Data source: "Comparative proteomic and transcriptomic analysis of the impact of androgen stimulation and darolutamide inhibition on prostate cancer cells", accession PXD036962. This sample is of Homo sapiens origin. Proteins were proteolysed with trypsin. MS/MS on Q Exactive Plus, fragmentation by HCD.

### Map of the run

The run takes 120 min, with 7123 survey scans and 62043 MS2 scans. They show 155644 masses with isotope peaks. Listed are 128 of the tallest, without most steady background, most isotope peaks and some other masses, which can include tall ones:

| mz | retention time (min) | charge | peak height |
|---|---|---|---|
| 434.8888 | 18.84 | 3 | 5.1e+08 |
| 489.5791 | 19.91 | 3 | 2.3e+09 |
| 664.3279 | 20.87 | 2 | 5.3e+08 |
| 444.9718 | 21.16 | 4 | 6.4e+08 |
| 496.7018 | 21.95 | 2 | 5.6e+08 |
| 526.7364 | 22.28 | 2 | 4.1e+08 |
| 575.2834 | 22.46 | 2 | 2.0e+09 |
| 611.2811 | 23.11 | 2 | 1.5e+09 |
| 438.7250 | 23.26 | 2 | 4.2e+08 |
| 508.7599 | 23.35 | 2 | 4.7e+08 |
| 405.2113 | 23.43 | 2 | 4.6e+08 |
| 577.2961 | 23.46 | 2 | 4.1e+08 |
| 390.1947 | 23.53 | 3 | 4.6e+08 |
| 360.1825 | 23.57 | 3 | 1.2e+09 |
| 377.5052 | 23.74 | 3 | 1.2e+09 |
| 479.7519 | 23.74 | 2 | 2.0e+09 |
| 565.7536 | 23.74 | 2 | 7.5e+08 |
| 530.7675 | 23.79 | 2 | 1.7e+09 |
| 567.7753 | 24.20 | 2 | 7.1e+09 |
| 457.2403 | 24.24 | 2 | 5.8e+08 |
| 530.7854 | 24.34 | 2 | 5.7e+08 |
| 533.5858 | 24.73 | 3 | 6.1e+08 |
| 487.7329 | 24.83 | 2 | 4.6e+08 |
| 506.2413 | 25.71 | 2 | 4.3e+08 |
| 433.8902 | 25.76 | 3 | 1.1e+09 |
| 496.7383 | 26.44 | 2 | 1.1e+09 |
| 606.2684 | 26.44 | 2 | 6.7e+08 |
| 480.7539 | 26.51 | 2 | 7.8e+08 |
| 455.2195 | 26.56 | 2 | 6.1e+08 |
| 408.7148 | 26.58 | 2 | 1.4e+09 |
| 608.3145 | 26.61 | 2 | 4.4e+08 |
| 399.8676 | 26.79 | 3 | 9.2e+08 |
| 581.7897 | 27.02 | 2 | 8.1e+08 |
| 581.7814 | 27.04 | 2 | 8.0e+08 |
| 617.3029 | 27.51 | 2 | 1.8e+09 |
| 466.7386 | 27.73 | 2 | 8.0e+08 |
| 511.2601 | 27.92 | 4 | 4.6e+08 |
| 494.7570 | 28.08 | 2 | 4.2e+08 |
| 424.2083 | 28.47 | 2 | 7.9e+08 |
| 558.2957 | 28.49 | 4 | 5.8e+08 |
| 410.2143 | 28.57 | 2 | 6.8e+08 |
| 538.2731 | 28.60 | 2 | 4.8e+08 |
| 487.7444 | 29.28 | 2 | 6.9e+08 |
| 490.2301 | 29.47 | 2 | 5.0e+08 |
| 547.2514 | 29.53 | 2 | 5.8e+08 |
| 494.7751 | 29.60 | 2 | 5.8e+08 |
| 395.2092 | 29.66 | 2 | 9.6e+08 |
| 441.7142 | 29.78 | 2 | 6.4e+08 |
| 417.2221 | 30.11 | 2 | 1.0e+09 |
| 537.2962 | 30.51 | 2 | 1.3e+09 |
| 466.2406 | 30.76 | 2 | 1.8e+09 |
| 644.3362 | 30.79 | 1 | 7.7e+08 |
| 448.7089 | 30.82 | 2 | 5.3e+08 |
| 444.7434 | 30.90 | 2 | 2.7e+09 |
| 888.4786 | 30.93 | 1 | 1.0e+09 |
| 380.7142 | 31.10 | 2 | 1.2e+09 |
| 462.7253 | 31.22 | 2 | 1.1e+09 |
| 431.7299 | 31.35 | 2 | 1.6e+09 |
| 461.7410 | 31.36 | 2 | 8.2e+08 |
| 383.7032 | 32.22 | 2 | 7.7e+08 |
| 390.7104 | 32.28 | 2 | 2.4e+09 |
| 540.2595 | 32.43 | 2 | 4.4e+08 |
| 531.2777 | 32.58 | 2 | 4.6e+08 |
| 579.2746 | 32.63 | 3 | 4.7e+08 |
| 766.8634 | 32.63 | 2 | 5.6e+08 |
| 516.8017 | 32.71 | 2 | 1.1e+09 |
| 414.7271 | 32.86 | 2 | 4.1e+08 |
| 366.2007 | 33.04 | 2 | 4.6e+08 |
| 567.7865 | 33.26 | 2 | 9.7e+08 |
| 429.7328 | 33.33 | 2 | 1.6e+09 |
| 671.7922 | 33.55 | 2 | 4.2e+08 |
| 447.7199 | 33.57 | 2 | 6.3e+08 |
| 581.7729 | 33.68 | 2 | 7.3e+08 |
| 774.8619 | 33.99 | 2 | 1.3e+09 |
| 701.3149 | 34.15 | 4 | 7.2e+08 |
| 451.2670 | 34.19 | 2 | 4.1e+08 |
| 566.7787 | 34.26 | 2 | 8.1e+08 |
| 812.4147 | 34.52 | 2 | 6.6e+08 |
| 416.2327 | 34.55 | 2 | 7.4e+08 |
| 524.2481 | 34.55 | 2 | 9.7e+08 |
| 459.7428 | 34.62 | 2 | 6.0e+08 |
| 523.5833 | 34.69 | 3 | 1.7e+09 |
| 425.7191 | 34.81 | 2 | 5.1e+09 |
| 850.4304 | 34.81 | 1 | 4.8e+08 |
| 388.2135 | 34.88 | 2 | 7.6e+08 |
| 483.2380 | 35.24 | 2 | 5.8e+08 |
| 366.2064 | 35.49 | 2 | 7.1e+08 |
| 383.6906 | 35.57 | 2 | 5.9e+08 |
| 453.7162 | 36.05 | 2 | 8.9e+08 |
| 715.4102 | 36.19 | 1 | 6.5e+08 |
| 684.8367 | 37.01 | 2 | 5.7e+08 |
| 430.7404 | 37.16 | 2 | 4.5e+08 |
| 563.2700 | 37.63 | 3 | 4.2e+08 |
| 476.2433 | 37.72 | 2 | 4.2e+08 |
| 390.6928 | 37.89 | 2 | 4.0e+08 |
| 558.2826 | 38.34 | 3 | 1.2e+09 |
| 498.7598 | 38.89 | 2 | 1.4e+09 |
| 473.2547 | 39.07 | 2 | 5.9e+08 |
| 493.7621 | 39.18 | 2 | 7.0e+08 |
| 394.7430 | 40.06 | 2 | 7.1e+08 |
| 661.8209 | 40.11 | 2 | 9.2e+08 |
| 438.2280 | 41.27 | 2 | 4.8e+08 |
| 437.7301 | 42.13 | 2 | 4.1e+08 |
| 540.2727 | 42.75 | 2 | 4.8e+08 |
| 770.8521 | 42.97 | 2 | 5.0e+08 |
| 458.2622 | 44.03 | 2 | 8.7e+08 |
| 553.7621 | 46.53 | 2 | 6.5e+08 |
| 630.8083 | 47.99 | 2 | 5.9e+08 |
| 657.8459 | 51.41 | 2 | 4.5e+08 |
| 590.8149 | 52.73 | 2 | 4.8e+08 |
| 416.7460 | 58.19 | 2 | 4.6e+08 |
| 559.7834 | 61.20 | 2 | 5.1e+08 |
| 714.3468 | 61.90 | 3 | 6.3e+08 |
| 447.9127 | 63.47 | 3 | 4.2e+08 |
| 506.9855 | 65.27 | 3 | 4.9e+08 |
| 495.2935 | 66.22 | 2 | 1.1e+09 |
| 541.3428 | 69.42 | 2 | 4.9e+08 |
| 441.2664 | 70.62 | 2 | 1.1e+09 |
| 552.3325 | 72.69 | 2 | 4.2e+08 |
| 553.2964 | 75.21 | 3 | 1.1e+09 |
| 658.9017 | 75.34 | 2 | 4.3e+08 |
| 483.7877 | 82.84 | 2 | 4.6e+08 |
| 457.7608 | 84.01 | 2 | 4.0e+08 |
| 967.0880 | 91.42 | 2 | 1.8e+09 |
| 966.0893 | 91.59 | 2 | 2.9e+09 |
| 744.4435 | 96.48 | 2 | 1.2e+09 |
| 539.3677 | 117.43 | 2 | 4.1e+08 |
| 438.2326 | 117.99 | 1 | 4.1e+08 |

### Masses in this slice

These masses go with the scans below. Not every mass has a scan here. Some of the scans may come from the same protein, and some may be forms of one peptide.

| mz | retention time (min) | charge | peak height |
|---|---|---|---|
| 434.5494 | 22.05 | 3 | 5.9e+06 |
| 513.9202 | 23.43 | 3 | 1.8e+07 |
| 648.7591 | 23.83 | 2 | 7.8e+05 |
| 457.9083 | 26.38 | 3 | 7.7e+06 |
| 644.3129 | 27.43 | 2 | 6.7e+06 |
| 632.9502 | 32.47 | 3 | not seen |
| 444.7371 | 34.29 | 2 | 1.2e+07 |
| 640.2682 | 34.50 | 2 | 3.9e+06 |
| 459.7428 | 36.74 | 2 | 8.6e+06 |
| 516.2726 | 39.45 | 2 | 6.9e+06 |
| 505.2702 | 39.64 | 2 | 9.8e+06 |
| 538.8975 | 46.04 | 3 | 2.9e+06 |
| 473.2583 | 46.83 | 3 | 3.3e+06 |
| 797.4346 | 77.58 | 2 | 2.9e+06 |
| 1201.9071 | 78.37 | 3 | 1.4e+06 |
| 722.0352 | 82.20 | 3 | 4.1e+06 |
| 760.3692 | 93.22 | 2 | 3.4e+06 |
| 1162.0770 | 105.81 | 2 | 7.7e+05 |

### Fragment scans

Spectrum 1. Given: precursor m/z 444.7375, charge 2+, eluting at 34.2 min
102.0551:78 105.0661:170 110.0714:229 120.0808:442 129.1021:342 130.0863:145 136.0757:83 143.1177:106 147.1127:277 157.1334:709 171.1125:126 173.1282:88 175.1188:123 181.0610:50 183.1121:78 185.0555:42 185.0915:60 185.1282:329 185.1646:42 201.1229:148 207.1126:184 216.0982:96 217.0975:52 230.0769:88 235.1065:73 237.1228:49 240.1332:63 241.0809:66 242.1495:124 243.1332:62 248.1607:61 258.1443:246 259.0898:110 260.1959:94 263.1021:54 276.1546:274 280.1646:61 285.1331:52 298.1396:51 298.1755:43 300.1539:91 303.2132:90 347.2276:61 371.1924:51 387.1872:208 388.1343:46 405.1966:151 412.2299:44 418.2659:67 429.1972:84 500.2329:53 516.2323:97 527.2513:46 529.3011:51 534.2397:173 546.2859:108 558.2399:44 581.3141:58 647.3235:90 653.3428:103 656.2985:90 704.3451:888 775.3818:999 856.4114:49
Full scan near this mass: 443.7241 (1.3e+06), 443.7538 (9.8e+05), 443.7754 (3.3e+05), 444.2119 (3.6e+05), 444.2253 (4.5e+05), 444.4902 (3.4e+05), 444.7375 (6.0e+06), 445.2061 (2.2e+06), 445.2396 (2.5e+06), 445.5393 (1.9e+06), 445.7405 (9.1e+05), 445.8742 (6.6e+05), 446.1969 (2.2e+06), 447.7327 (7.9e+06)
Putative peptide: IAGLEEEK
Certainty: almost certain, 99%
Source protein: Golgin subfamily B member 1 (GOLGB1, Q14789)
Peaks accounted for: 775.3818 (y7), 704.3451 (y6), 157.1334 (a2), 129.1021 (y1-H2O), 185.1282 (b2), 147.1127 (y1), 276.1546 (y2), 258.1443 (y2-H2O), 387.1872 (y3-H2O), 534.2397 (y4), 405.1966 (y3), 130.0863 (y1-NH3), 171.1125 (int. GL), 242.1495 (b3), 259.0898 (int. EE), 143.1177 (int. GL-CO), 516.2323 (y4-H2O), 300.1539 (int. GLE), 647.3235 (y5), 429.1972 (int. GLEE), 102.0551 (imm. E), 241.0809 (int. EE-H2O), 243.1332 (int. LE), 371.1924 (int. AGLE), 388.1343 (int. EEE)

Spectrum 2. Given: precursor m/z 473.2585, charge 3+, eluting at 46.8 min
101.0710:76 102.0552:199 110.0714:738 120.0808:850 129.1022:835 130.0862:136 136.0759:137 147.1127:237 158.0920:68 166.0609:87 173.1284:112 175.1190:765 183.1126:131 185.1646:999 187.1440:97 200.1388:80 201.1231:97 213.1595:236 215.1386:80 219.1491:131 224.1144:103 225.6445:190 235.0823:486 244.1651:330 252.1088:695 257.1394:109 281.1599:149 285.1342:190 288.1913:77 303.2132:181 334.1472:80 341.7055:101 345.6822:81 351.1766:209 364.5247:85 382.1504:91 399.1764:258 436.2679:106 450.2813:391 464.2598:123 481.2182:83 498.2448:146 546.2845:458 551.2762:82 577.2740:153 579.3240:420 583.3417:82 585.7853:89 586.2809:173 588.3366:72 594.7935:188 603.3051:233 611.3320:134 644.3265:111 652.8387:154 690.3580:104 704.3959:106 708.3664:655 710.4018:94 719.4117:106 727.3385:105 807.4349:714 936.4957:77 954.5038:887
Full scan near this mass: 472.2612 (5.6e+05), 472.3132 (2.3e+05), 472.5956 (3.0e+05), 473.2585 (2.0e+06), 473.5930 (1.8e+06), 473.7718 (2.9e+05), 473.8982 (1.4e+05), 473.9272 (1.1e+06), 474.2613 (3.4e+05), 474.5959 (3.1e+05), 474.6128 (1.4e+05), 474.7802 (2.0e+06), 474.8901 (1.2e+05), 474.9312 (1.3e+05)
Putative peptide: LVNHFVEEFKR
Certainty: almost certain, 99%
Source protein: Heat shock 70 kDa protein 1A (HSPA1A, P0DMV8)
Peaks accounted for: 185.1646 (a2), 954.5038 (y7), 120.0808 (imm. F), 175.1190 (y1), 110.0714 (imm. H), 807.4349 (y6), 252.1088 (int. NH), 708.3664 (y5), 546.2845 (y8++), 579.3240 (y4), 450.2813 (y3), 399.1764 (int. NHF), 213.1595 (b2), 603.3051 (y9++), 351.1766 (int. VNH), 102.0552 (imm. E), 225.6445 (y3++), 285.1342 (int. HF), 594.7935 (y9-NH3++), 303.2132 (y2), 652.8387 (y10++), 281.1599 (y4-H2O++), 498.2448 (int. VNHF), 611.3320 (b5), 464.2598 (b4), 644.3265 (y10-NH3++), 257.1394 (int. HF-CO), 436.2679 (a4), 690.3580 (y5-H2O), 224.1144 (int. NH-CO), 710.4018 (b6), 364.5247 (y8+++), 345.6822 (y5-H2O++), 936.4957 (y7-H2O), 158.0920 (y1-NH3)

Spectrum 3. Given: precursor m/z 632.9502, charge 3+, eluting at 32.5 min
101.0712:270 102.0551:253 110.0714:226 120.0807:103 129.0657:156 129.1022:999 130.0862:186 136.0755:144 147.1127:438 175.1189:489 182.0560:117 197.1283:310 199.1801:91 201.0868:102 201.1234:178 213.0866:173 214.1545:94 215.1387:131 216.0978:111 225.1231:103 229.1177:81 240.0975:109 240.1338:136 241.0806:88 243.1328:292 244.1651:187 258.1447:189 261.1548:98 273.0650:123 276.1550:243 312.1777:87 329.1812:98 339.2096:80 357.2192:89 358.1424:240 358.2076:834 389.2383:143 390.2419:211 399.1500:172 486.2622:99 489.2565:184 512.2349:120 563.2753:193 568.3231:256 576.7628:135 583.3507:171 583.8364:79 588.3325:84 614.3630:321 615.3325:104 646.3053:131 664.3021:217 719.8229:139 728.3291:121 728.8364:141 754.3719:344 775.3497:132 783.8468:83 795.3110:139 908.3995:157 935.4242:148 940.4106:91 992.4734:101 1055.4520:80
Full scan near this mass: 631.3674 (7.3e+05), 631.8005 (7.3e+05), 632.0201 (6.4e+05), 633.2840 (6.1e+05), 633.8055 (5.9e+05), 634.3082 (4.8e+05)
Putative peptide: QLQEAEQEM(ox)EEMKEK picked at isotope +1
Certainty: less likely, 35%
Lower-ranked matches: QLQEAEQEMEEM(ox)KEK picked at isotope +1 [less likely, 25%]
Same sequence; the site is what is uncertain.
Source protein: Golgin subfamily B member 1 (GOLGB1, Q14789), if the peptide is right
Peaks accounted for (top candidate): 129.1022 (y1-H2O), 147.1127 (y1), 101.0712 (a1), 102.0551 (imm. E), 276.1550 (y2), 258.1447 (y2-H2O), 130.0862 (y1-NH3), 225.1231 (b2-NH3), 214.1545 (a2), 940.4106 (y7)

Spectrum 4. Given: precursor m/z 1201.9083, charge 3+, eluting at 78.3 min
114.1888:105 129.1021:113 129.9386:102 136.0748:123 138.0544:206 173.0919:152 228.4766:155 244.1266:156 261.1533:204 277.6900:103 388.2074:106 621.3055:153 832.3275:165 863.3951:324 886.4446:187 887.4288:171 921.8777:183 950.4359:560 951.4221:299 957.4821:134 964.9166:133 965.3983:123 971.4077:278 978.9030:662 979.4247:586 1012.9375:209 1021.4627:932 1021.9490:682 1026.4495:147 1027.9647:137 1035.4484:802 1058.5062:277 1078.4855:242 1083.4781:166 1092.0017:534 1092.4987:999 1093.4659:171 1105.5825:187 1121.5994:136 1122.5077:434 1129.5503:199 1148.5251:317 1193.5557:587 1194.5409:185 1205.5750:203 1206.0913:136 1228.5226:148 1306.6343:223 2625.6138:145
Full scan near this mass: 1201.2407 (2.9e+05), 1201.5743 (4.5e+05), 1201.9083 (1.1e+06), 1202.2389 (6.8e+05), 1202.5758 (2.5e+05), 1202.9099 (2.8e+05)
Putative peptide: CQFGLAQECLHHAQDYGGLLLLATASGNANM(ox)VNK
Certainty: highly likely, 90%
Source protein: Coatomer subunit beta' (COPB2, P35606)
Peaks accounted for: 1021.4627 (y10), 1193.5557 (y12), 950.4359 (y9), 1122.5077 (y11), 863.3951 (y8), 951.4221 (b17++), 971.4077 (b18-NH3++), 1306.6343 (y13), 261.1533 (y2), 1129.5503 (y12-CH4SO), 1093.4659 (b10), 244.1266 (y2-NH3), 621.3055 (y5), 1027.9647 (b19-NH3++), 1206.0913 (b22++), 136.0748 (imm. Y), 129.1021 (y1-H2O), 388.2074 (int. LHH)

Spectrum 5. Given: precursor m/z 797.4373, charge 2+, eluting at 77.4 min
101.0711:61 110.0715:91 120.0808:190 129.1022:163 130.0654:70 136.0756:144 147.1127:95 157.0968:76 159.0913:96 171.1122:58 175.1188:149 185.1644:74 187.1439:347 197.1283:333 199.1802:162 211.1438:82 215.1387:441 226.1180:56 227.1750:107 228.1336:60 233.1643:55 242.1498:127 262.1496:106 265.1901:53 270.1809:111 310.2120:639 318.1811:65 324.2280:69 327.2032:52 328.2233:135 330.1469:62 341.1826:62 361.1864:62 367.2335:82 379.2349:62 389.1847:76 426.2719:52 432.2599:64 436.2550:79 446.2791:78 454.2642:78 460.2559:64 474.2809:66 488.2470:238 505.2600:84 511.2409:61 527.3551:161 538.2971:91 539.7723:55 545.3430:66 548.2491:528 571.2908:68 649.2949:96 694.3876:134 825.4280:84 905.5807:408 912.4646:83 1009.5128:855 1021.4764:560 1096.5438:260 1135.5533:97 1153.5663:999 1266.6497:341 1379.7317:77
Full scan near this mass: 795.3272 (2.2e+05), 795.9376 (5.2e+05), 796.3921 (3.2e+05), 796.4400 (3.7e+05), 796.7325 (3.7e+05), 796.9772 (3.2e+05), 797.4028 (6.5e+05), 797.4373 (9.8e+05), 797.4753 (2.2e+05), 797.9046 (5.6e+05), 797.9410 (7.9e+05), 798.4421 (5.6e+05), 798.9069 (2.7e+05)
Putative peptide: ITILGSPSMGVYLSR
Certainty: almost certain, 99%
Source protein: Protein TASOR (TASOR, Q9UK61)
Peaks accounted for: 1153.5663 (y11), 1009.5128 (y9), 310.2120 (b3-H2O), 215.1387 (b2), 187.1439 (a2), 1266.6497 (y12), 197.1283 (b2-H2O), 1096.5438 (y10), 199.1802 (int. IL-CO), 175.1188 (y1), 136.0756 (imm. Y), 328.2233 (b3), 694.3876 (y6), 227.1750 (int. IL), 262.1496 (y2), 1135.5533 (y11-H2O), 538.2971 (y4), 825.4280 (y7), 505.2600 (y9++), 912.4646 (y8), 1379.7317 (y13), 171.1122 (int. LG), 539.7723 (y10-H2O++)
Likely interfering peptide: GVLFGVPGAFTPGC(cam)SK, charge 2, m/z 797.41; its peaks: 147.1127 (y1), 157.0968 (b2), 270.1809 (b3), 548.2491 (y5), 649.2949 (y6), 1021.4764 (y10)

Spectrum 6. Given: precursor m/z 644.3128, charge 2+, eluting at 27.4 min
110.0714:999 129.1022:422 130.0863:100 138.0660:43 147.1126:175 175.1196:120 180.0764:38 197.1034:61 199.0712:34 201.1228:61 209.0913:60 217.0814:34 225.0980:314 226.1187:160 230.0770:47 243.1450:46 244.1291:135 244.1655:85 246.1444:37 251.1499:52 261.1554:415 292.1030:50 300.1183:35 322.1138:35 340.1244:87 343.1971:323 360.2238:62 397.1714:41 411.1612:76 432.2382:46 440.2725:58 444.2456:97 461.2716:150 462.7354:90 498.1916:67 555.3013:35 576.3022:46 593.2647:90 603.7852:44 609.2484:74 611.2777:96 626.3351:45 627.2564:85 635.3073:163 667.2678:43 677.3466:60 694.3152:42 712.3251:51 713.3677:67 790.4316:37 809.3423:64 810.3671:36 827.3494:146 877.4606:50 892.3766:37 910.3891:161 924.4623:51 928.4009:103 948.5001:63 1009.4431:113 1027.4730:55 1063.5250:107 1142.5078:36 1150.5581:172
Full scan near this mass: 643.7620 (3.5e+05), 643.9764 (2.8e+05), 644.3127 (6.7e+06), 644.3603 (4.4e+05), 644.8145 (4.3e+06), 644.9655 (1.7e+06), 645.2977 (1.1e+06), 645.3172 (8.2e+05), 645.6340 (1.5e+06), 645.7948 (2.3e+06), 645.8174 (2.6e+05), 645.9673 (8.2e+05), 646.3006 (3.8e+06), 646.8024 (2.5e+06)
Putative peptide: HSDASLTDTVNK
Certainty: almost certain, 99%
Source protein: Protein TASOR (TASOR, Q9UK61)
Peaks accounted for: 110.0714 (imm. H), 129.1022 (y1-H2O), 261.1554 (y2), 343.1971 (y3-NH3), 225.0980 (b2), 147.1126 (y1), 1150.5581 (y11), 635.3073 (precursor-H2O++), 910.3891 (b9-H2O), 461.2716 (y4), 827.3494 (b8), 244.1291 (y2-NH3), 1063.5250 (y10), 928.4009 (b9), 130.0863 (y1-NH3), 444.2456 (y4-NH3), 611.2777 (b6), 593.2647 (b6-H2O), 340.1244 (b3), 411.1612 (b4), 498.1916 (b5), 809.3423 (b8-H2O), 948.5001 (y9), 360.2238 (y3), 201.1228 (int. SL), 197.1034 (a2), 677.3466 (y6), 1027.4730 (b10), 712.3251 (b7), 877.4606 (y8), 243.1450 (y2-H2O), 576.3022 (y5), 694.3152 (b7-H2O), 790.4316 (y7), 322.1138 (b3-H2O), 217.0814 (int. TD), 199.0712 (int. TD-H2O)

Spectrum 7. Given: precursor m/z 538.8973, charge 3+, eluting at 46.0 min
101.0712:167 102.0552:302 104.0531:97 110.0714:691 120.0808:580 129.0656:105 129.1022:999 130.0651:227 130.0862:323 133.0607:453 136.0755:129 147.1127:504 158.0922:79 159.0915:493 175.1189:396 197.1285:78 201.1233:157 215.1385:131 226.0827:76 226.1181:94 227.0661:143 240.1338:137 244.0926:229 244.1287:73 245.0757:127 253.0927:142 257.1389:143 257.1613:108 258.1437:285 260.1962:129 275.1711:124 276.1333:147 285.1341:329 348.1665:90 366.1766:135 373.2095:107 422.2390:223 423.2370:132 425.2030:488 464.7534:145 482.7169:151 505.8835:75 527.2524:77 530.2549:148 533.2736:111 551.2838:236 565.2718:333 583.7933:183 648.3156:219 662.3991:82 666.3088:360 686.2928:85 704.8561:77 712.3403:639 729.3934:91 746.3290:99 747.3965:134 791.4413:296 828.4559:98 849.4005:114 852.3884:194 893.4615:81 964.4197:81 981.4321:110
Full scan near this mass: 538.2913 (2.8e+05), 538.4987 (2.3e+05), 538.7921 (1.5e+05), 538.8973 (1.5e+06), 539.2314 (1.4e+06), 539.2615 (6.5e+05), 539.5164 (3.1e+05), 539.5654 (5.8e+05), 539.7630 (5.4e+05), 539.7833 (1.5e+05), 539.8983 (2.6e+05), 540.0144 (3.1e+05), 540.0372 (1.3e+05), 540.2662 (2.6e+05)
Putative peptide: DQM(ox)DKEWDEFQK
Certainty: almost certain, 99%
Source protein: Zinc finger protein 830 (ZNF830, Q96NB3)
Peaks accounted for: 129.1022 (y1-H2O), 120.0808 (imm. F), 147.1127 (y1), 159.0915 (imm. W), 666.3088 (y5), 130.0862 (y1-NH3), 102.0552 (imm. E), 258.1437 (y2-NH3), 551.2838 (y4), 244.0926 (b2), 422.2390 (y3), 852.3884 (y6), 101.0712 (imm. Q), 227.0661 (b2-NH3), 275.1711 (y2), 533.2736 (y4-H2O), 981.4321 (y7), 257.1613 (y2-H2O), 104.0531 (imm. M), 686.2928 (y10++), 226.0827 (b2-H2O)

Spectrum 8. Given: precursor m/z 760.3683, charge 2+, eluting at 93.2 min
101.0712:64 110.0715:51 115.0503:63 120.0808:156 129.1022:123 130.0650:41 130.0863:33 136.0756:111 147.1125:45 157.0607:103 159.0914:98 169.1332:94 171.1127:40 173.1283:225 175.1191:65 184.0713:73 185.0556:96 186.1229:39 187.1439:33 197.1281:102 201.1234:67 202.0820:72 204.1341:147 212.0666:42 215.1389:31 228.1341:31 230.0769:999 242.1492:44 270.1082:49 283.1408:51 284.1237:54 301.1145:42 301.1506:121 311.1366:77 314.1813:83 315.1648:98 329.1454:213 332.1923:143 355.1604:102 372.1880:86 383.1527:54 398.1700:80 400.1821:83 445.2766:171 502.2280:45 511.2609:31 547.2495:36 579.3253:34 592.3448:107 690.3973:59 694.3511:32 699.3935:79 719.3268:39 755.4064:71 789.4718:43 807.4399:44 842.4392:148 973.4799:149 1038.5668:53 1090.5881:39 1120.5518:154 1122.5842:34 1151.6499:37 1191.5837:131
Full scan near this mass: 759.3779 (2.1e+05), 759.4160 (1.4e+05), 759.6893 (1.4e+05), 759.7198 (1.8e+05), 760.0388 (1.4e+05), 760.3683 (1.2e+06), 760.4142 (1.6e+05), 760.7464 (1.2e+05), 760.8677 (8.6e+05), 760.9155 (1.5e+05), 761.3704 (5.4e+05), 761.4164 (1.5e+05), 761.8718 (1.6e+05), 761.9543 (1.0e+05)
Putative peptide: NN(deam)VAFMSYFLQGK
Certainty: more likely than not, 75%
Lower-ranked matches: N(deam)NVAFMSYFLQGK [less likely, 25%]
Same sequence; the site is what is uncertain.
Source protein: Coatomer subunit beta' (COPB2, P35606)
Peaks accounted for (top candidate): 230.0769 (b2), 329.1454 (b3), 445.2766 (y4), 120.0808 (imm. F), 1120.5518 (y9), 973.4799 (y8), 842.4392 (y7), 204.1341 (y2), 332.1923 (y3), 1191.5837 (y10), 129.1022 (y1-H2O), 301.1506 (a3), 136.0756 (imm. Y), 592.3448 (y5), 315.1648 (y3-NH3), 372.1880 (a4), 400.1821 (b4), 314.1813 (y3-H2O), 398.1700 (int. SYF), 311.1366 (b3-H2O), 202.0820 (a2), 755.4064 (y6), 101.0712 (imm. Q), 383.1527 (b4-NH3), 147.1125 (y1), 242.1492 (int. LQ), 212.0666 (b2-H2O), 171.1127 (int. VA), 186.1229 (y2-H2O), 547.2495 (b5), 130.0863 (y1-NH3)

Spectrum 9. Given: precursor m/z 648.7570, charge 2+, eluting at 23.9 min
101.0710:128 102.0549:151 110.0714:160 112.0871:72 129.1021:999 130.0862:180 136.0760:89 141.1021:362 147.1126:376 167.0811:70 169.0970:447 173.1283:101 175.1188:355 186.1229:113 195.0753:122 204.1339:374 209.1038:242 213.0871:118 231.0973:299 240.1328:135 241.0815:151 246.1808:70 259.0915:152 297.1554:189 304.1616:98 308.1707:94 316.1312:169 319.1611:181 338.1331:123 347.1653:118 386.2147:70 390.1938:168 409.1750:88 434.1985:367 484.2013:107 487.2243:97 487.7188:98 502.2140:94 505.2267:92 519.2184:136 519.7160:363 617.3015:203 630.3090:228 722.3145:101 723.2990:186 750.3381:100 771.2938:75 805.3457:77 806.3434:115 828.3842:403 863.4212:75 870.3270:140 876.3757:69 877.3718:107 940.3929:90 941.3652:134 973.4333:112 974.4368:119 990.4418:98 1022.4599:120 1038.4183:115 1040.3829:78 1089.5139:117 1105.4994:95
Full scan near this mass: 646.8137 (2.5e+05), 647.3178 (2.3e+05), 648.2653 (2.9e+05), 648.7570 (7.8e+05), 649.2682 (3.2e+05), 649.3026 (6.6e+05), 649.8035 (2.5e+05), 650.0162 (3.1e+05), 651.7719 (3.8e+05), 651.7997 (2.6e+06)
Putative peptide: EEPAM(ox)SMDAN(deam)GK
Certainty: almost certain, 98%
Source protein: Coatomer subunit beta' (COPB2, P35606)
Peaks accounted for: 129.1021 (y1-H2O), 147.1126 (y1), 204.1339 (y2), 519.7160 (y10++), 231.0973 (a2), 723.2990 (y7), 319.1611 (y3), 130.0862 (y1-NH3), 316.1312 (int. PAM(ox)), 390.1938 (y4), 259.0915 (b2), 241.0815 (b2-H2O), 102.0549 (a1), 870.3270 (y8), 941.3652 (y9), 338.1331 (b3-H2O), 1038.4183 (y10), 186.1229 (y2-H2O), 877.3718 (y9-CH4SO), 487.7188 (y10-CH4SO++), 487.2243 (y5-H2O), 505.2267 (y5), 409.1750 (b4-H2O)

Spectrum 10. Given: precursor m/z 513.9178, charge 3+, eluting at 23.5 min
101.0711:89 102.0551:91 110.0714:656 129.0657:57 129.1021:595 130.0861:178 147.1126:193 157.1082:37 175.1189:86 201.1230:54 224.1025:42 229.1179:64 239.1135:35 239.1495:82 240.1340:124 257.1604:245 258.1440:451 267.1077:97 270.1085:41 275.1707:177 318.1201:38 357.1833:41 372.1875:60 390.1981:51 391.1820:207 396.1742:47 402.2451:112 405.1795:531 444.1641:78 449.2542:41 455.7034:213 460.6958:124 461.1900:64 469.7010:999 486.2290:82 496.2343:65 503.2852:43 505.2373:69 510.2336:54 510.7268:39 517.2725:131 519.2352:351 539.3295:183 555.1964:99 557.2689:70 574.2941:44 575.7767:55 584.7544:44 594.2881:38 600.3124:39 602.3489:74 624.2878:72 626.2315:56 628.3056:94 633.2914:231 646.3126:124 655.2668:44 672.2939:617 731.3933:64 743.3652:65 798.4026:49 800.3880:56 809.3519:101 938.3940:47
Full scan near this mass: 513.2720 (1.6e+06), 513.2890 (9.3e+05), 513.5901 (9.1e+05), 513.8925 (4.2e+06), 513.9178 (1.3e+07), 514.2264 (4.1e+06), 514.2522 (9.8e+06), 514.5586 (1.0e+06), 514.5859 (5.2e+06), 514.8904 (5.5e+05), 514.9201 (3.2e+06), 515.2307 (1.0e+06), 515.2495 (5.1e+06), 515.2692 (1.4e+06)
Putative peptide: RAEEADHEVLDQK
Certainty: almost certain, 99%
Source protein: Golgin subfamily B member 1 (GOLGB1, Q14789)
Peaks accounted for: 469.7010 (b8++), 110.0714 (imm. H), 672.2939 (b6), 129.1021 (y1-H2O), 405.1795 (b7++), 258.1440 (y2-NH3), 519.2352 (b9++), 257.1604 (y2-H2O), 633.2914 (b11++), 147.1126 (y1), 130.0861 (y1-NH3), 275.1707 (y2), 460.6958 (b8-H2O++), 809.3519 (b7), 267.1077 (int. HE), 102.0551 (imm. E), 101.0711 (imm. Q), 486.2290 (b4), 602.3489 (y5), 624.2878 (b11-H2O++), 557.2689 (b5), 731.3933 (y6), 229.1179 (int. EV), 461.1900 (b8-NH3++), 372.1875 (y3-H2O), 575.7767 (b10++), 201.1230 (int. EV-CO), 510.2336 (b9-H2O++), 390.1981 (y3), 396.1742 (b7-H2O++), 938.3940 (b8), 655.2668 (b6-NH3), 503.2852 (y4), 357.1833 (b3), 510.7268 (b9-NH3++), 239.1135 (int. HE-CO)

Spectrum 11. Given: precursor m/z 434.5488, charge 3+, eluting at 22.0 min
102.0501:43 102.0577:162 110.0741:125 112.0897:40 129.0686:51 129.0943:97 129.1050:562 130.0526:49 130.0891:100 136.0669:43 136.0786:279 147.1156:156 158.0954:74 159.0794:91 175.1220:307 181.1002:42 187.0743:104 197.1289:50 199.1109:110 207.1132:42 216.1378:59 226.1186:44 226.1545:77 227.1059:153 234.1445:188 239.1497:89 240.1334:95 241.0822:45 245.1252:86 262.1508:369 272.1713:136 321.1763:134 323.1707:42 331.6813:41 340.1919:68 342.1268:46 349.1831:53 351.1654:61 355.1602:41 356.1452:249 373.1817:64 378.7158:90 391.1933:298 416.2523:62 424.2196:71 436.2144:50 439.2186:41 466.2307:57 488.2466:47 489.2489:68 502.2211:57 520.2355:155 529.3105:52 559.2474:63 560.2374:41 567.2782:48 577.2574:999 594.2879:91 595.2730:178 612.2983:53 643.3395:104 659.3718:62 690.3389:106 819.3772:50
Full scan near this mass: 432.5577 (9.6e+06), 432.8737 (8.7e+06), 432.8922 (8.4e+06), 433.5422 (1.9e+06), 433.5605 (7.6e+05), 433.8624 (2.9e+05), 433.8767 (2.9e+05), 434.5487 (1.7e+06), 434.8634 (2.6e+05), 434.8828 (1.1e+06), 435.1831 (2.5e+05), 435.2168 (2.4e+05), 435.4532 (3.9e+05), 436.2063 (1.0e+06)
Putative peptide: QKPEEIGEESR
Certainty: almost certain, 99%
Source protein: Golgin subfamily B member 1 (GOLGB1, Q14789)
Peaks accounted for: 577.2574 (y5), 262.1508 (y2), 391.1933 (y3), 356.1452 (int. PEE), 595.2730 (b5-NH3), 520.2355 (y4), 690.3389 (y6), 240.1334 (b2-NH3), 594.2879 (b5-H2O), 239.1497 (b2-H2O), 245.1252 (y2-NH3), 226.1545 (int. KP), 373.1817 (y3-H2O), 559.2474 (y5-H2O), 502.2211 (y4-H2O), 466.2307 (b4-NH3), 612.2983 (b5), 819.3772 (y7)

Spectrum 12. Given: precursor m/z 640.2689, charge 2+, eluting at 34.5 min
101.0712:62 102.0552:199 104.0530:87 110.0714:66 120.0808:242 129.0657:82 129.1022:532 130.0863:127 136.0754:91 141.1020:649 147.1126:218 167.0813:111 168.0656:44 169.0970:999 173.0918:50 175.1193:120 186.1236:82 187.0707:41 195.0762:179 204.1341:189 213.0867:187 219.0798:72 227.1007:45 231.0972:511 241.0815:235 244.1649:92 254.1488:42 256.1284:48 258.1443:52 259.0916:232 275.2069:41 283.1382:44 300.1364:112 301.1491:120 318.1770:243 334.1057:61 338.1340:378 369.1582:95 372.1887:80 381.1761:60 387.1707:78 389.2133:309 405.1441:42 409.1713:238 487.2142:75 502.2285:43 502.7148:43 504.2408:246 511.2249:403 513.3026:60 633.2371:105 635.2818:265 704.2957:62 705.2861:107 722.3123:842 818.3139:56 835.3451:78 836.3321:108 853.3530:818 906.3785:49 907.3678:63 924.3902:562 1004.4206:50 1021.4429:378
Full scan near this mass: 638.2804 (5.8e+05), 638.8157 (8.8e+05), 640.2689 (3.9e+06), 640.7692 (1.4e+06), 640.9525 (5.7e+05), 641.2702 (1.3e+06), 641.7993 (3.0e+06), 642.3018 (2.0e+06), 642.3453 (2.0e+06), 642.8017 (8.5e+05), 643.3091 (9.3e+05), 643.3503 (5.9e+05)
Relative to scan 9, this peptide measures about 16.98 Da lighter. Shared peaks include that scan's b2, y1 and y2. Moved by the same mass, divided by the ion's charge: that scan's y8 to 853.3530, y9 to 924.3902, y10 to 1021.4429, y10++ to 511.2249.
Putative peptide: EEPAMSMDANGK
Certainty: almost certain, 99%
Source protein: Coatomer subunit beta' (COPB2, P35606)
Peaks accounted for: 169.0970 (int. PA), 722.3123 (y7), 853.3530 (y8), 141.1020 (int. PA-CO), 924.3902 (y9), 129.1022 (y1-H2O), 231.0972 (a2), 511.2249 (y10++), 1021.4429 (y10), 338.1340 (b3-H2O), 389.2133 (y4), 635.2818 (y6), 504.2408 (y5), 318.1770 (y3), 409.1713 (b4-H2O), 241.0815 (b2-H2O), 259.0916 (b2), 147.1126 (y1), 102.0552 (a1), 204.1341 (y2), 130.0863 (y1-NH3), 301.1491 (y3-NH3), 300.1364 (int. PAM), 836.3321 (y8-NH3), 705.2861 (y7-NH3), 633.2371 (int. PAMSMD), 104.0530 (imm. M), 186.1236 (y2-H2O), 372.1887 (y4-NH3), 387.1707 (int. PAMS), 835.3451 (y8-H2O), 487.2142 (y5-NH3), 219.0798 (int. MS), 907.3678 (y9-NH3), 704.2957 (y7-H2O), 334.1057 (int. SMD), 1004.4206 (y10-NH3), 906.3785 (y9-H2O), 227.1007 (int. EP), 502.7148 (y10-NH3++), 405.1441 (int. SMDA), 187.0707 (int. DA)

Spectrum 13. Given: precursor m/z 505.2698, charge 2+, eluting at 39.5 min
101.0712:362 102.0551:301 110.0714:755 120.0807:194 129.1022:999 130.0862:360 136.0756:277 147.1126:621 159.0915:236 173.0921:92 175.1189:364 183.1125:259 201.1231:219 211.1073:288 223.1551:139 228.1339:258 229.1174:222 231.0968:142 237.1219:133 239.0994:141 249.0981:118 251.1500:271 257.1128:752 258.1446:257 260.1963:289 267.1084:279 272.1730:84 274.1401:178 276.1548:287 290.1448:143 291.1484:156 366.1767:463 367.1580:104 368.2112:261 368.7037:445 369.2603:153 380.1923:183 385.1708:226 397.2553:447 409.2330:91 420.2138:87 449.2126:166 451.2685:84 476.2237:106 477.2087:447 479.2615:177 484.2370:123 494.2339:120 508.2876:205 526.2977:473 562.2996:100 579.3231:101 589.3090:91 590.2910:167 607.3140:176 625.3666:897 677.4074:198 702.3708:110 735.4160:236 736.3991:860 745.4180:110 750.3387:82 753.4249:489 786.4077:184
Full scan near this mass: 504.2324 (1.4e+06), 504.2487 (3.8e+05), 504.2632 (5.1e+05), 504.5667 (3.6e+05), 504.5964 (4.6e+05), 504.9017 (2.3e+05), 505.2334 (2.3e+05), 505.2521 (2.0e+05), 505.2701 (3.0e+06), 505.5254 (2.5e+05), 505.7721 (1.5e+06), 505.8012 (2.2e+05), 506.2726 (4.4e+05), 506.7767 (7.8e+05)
Putative peptide: (fo)-EVQVEHIK
Certainty: highly likely, 85%
Source protein: Carboxymethylenebutenolidase homolog (CMBL, Q96DG6)
Peaks accounted for: 129.1022 (y1-H2O), 625.3666 (y5), 736.3991 (y6-NH3), 110.0714 (imm. H), 257.1128 (b2), 147.1126 (y1), 753.4249 (y6), 526.2977 (y4), 366.1767 (int. VEH), 397.2553 (y3), 368.7037 (y6-NH3++), 101.0712 (imm. Q), 130.0862 (y1-NH3), 102.0551 (imm. E), 260.1963 (y2), 267.1084 (int. EH), 251.1500 (int. HI), 368.2112 (y6-H2O++), 228.1339 (int. VQ), 735.4160 (y6-H2O), 385.1708 (b3), 229.1174 (a2), 508.2876 (y4-H2O), 380.1923 (int. EHI), 479.2615 (int. VEHI), 239.0994 (b2-H2O), 223.1551 (int. HI-CO), 484.2370 (b4), 494.2339 (int. QVEH), 249.0981 (int. EH-H2O), 367.1580 (b3-H2O), 750.3387 (b6)

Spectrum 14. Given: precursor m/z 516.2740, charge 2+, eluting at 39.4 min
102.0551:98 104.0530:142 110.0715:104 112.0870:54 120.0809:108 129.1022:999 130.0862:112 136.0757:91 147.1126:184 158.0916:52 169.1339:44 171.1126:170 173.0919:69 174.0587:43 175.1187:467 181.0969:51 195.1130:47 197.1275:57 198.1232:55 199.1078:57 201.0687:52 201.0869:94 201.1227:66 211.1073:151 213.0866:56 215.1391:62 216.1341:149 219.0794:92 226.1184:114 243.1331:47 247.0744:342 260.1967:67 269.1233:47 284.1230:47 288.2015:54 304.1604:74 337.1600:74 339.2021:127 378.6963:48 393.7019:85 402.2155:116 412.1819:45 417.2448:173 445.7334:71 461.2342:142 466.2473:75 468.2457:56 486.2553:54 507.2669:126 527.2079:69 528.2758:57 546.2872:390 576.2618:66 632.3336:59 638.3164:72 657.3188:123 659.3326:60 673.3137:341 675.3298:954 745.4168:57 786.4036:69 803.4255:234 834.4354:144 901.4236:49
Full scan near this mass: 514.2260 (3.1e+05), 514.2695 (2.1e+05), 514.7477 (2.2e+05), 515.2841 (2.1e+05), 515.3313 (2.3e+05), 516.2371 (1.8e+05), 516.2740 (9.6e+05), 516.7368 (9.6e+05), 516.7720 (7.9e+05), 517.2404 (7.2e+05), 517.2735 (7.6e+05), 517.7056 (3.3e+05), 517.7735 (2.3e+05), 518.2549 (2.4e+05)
Putative peptide: (fo)-LSKEEIER
Certainty: highly likely, 90%
Source protein: Heat shock 70 kDa protein 1A (HSPA1A, P0DMV8) (or a close relative)
Peaks accounted for: 675.3298 (y5), 175.1187 (y1), 546.2872 (y4), 803.4255 (y6), 417.2448 (y3), 211.1073 (b2-H2O), 216.1341 (int. SK), 339.2021 (b3-H2O), 507.2669 (precursor-H2O++), 657.3188 (y5-H2O), 402.2155 (y6++), 102.0551 (imm. E), 393.7019 (y6-NH3++), 304.1604 (y2), 445.7334 (y7++), 786.4036 (y6-NH3), 201.1227 (a2), 215.1391 (int. EI-CO), 528.2758 (y4-H2O), 468.2457 (b4-H2O), 198.1232 (int. SK-H2O), 486.2553 (b4), 112.0870 (imm. R-NH3), 158.0916 (y1-NH3), 243.1331 (int. EI)

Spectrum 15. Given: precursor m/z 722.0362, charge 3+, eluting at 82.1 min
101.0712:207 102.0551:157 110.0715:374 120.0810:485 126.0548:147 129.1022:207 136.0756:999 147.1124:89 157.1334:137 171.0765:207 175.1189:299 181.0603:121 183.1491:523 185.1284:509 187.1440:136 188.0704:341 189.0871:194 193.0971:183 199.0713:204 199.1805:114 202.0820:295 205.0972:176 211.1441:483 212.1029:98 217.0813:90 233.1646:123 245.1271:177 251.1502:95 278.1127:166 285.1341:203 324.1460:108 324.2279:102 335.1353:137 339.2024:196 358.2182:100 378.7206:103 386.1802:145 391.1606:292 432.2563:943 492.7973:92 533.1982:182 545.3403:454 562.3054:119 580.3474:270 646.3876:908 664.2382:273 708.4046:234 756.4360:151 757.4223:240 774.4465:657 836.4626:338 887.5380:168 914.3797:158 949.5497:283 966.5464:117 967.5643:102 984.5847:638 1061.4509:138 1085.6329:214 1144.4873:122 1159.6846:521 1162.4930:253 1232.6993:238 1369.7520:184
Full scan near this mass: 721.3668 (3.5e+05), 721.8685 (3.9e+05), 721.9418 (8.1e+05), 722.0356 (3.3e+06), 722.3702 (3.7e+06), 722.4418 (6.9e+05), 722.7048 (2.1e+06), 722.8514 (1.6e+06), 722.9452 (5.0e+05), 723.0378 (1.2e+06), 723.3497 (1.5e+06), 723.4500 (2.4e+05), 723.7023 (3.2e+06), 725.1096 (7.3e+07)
Putative peptide: ESGYNMIHFTPLQTLGLSR
Certainty: almost certain, 99%
Source protein: Glycogen debranching enzyme (AGL, P35573)
Peaks accounted for: 136.0756 (imm. Y), 432.2563 (y4), 646.3876 (y6), 774.4465 (y7), 984.5847 (y9), 183.1491 (int. PL-CO), 120.0810 (imm. F), 211.1441 (int. PL), 545.3403 (y5), 110.0715 (imm. H), 175.1189 (y1), 664.2382 (b6-H2O), 1162.4930 (b10-H2O), 757.4223 (y7-NH3), 1232.6993 (y11), 1085.6329 (y10), 101.0712 (imm. Q), 199.0713 (b2-H2O), 285.1341 (int. HF), 339.2024 (int. PLQ), 189.0871 (a2), 1369.7520 (y12), 533.1982 (b5-H2O), 245.1271 (y2-NH3), 887.5380 (y8), 278.1127 (int. YN), 914.3797 (b8-H2O), 102.0551 (a1), 756.4360 (y7-H2O), 386.1802 (int. HFT), 1061.4509 (b9-H2O), 335.1353 (int. GYN), 378.7206 (y7-H2O++), 967.5643 (y9-NH3), 251.1502 (int. IH), 492.7973 (y9++), 217.0813 (b2)

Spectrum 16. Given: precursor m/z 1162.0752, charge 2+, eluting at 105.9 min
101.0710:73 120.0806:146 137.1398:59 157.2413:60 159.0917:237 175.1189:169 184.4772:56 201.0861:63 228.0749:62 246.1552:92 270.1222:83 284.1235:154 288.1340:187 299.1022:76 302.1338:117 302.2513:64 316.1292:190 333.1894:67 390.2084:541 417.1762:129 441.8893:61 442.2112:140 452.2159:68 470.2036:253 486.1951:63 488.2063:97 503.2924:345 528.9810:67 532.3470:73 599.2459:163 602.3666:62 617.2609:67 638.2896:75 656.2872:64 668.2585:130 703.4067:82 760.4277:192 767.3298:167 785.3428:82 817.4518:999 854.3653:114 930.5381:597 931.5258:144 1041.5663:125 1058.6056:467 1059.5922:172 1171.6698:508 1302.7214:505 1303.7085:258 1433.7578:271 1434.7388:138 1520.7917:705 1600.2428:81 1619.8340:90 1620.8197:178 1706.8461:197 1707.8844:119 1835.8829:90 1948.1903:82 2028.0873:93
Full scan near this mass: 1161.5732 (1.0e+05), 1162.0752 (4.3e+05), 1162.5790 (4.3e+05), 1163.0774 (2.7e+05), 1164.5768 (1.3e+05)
Putative peptide: EATWESVSMMLQLGGTVIGSAR
Certainty: almost certain, 99%
Source protein: ATP-dependent 6-phosphofructokinase, muscle type (PFKM, P08237)
Peaks accounted for: 817.4518 (y9), 1520.7917 (y15), 930.5381 (y10), 390.2084 (y4), 1171.6698 (y12), 1302.7214 (y13), 1058.6056 (y11), 503.2924 (y5), 1433.7578 (y14), 470.2036 (b4-H2O), 159.0917 (imm. W), 760.4277 (y8), 316.1292 (int. WE), 288.1340 (int. TW), 175.1189 (y1), 599.2459 (b5-H2O), 284.1235 (b3-H2O), 417.1762 (int. TWE), 1041.5663 (y11-NH3), 302.1338 (b3), 488.2063 (b4), 246.1552 (y2), 1619.8340 (y16), 270.1222 (int. TW-H2O), 703.4067 (y7), 785.3428 (b7-H2O), 101.0710 (imm. Q), 333.1894 (y3), 617.2609 (b5), 201.0861 (b2), 602.3666 (y6)

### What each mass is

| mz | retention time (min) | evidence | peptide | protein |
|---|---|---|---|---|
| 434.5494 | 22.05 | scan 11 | QKPEEIGEESR | GOLGB1 |
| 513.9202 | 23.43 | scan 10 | RAEEADHEVLDQK | GOLGB1 |
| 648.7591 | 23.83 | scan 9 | EEPAM(ox)SMDAN(deam)GK | COPB2 |
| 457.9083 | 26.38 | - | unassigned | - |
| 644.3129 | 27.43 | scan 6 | HSDASLTDTVNK | TASOR |
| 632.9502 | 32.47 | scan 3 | QLQEAEQEM(ox)EEMKEK picked at isotope +1 (only a guess) | GOLGB1, if the peptide is right |
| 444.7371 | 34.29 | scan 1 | IAGLEEEK | GOLGB1 |
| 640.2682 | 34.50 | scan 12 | EEPAMSMDANGK | COPB2 |
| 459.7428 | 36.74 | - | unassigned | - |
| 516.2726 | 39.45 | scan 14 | (fo)-LSKEEIER | HSPA1A (or a close relative) |
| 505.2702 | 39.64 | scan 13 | (fo)-EVQVEHIK | CMBL |
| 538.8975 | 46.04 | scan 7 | DQM(ox)DKEWDEFQK | ZNF830 |
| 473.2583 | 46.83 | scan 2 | LVNHFVEEFKR | HSPA1A |
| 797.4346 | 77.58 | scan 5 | ITILGSPSMGVYLSR | TASOR |
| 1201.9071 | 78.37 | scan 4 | CQFGLAQECLHHAQDYGGLLLLATASGNANM(ox)VNK | COPB2 |
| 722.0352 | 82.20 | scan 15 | ESGYNMIHFTPLQTLGLSR | AGL |
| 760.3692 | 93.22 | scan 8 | NN(deam)VAFMSYFLQGK (site uncertain) | COPB2 |
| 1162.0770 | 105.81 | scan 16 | EATWESVSMMLQLGGTVIGSAR | PFKM |

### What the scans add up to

- Scans 1, 10 and 11: 3 peptides of Golgin subfamily B member 1 (GOLGB1, Q14789). These scans cover residues 584-596, 1466-1476 and 1849-1856 of its 3259 residues. Scan 3 may belong here too.
- Scans 2 and 14: 2 peptides of Heat shock 70 kDa protein 1A (HSPA1A, P0DMV8). These scans cover residues 237-247 and 510-517 of its 641 residues. 1 of the peptides could also come from a close relative.
- Scans 4, 8, 9 and 12: 3 peptides of Coatomer subunit beta' (COPB2, P35606). These scans cover residues 302-313, 681-714 and 725-737 of its 906 residues.
- Scans 5 and 6: 2 peptides of Protein TASOR (TASOR, Q9UK61). These scans cover residues 206-220 and 784-795 of its 1670 residues.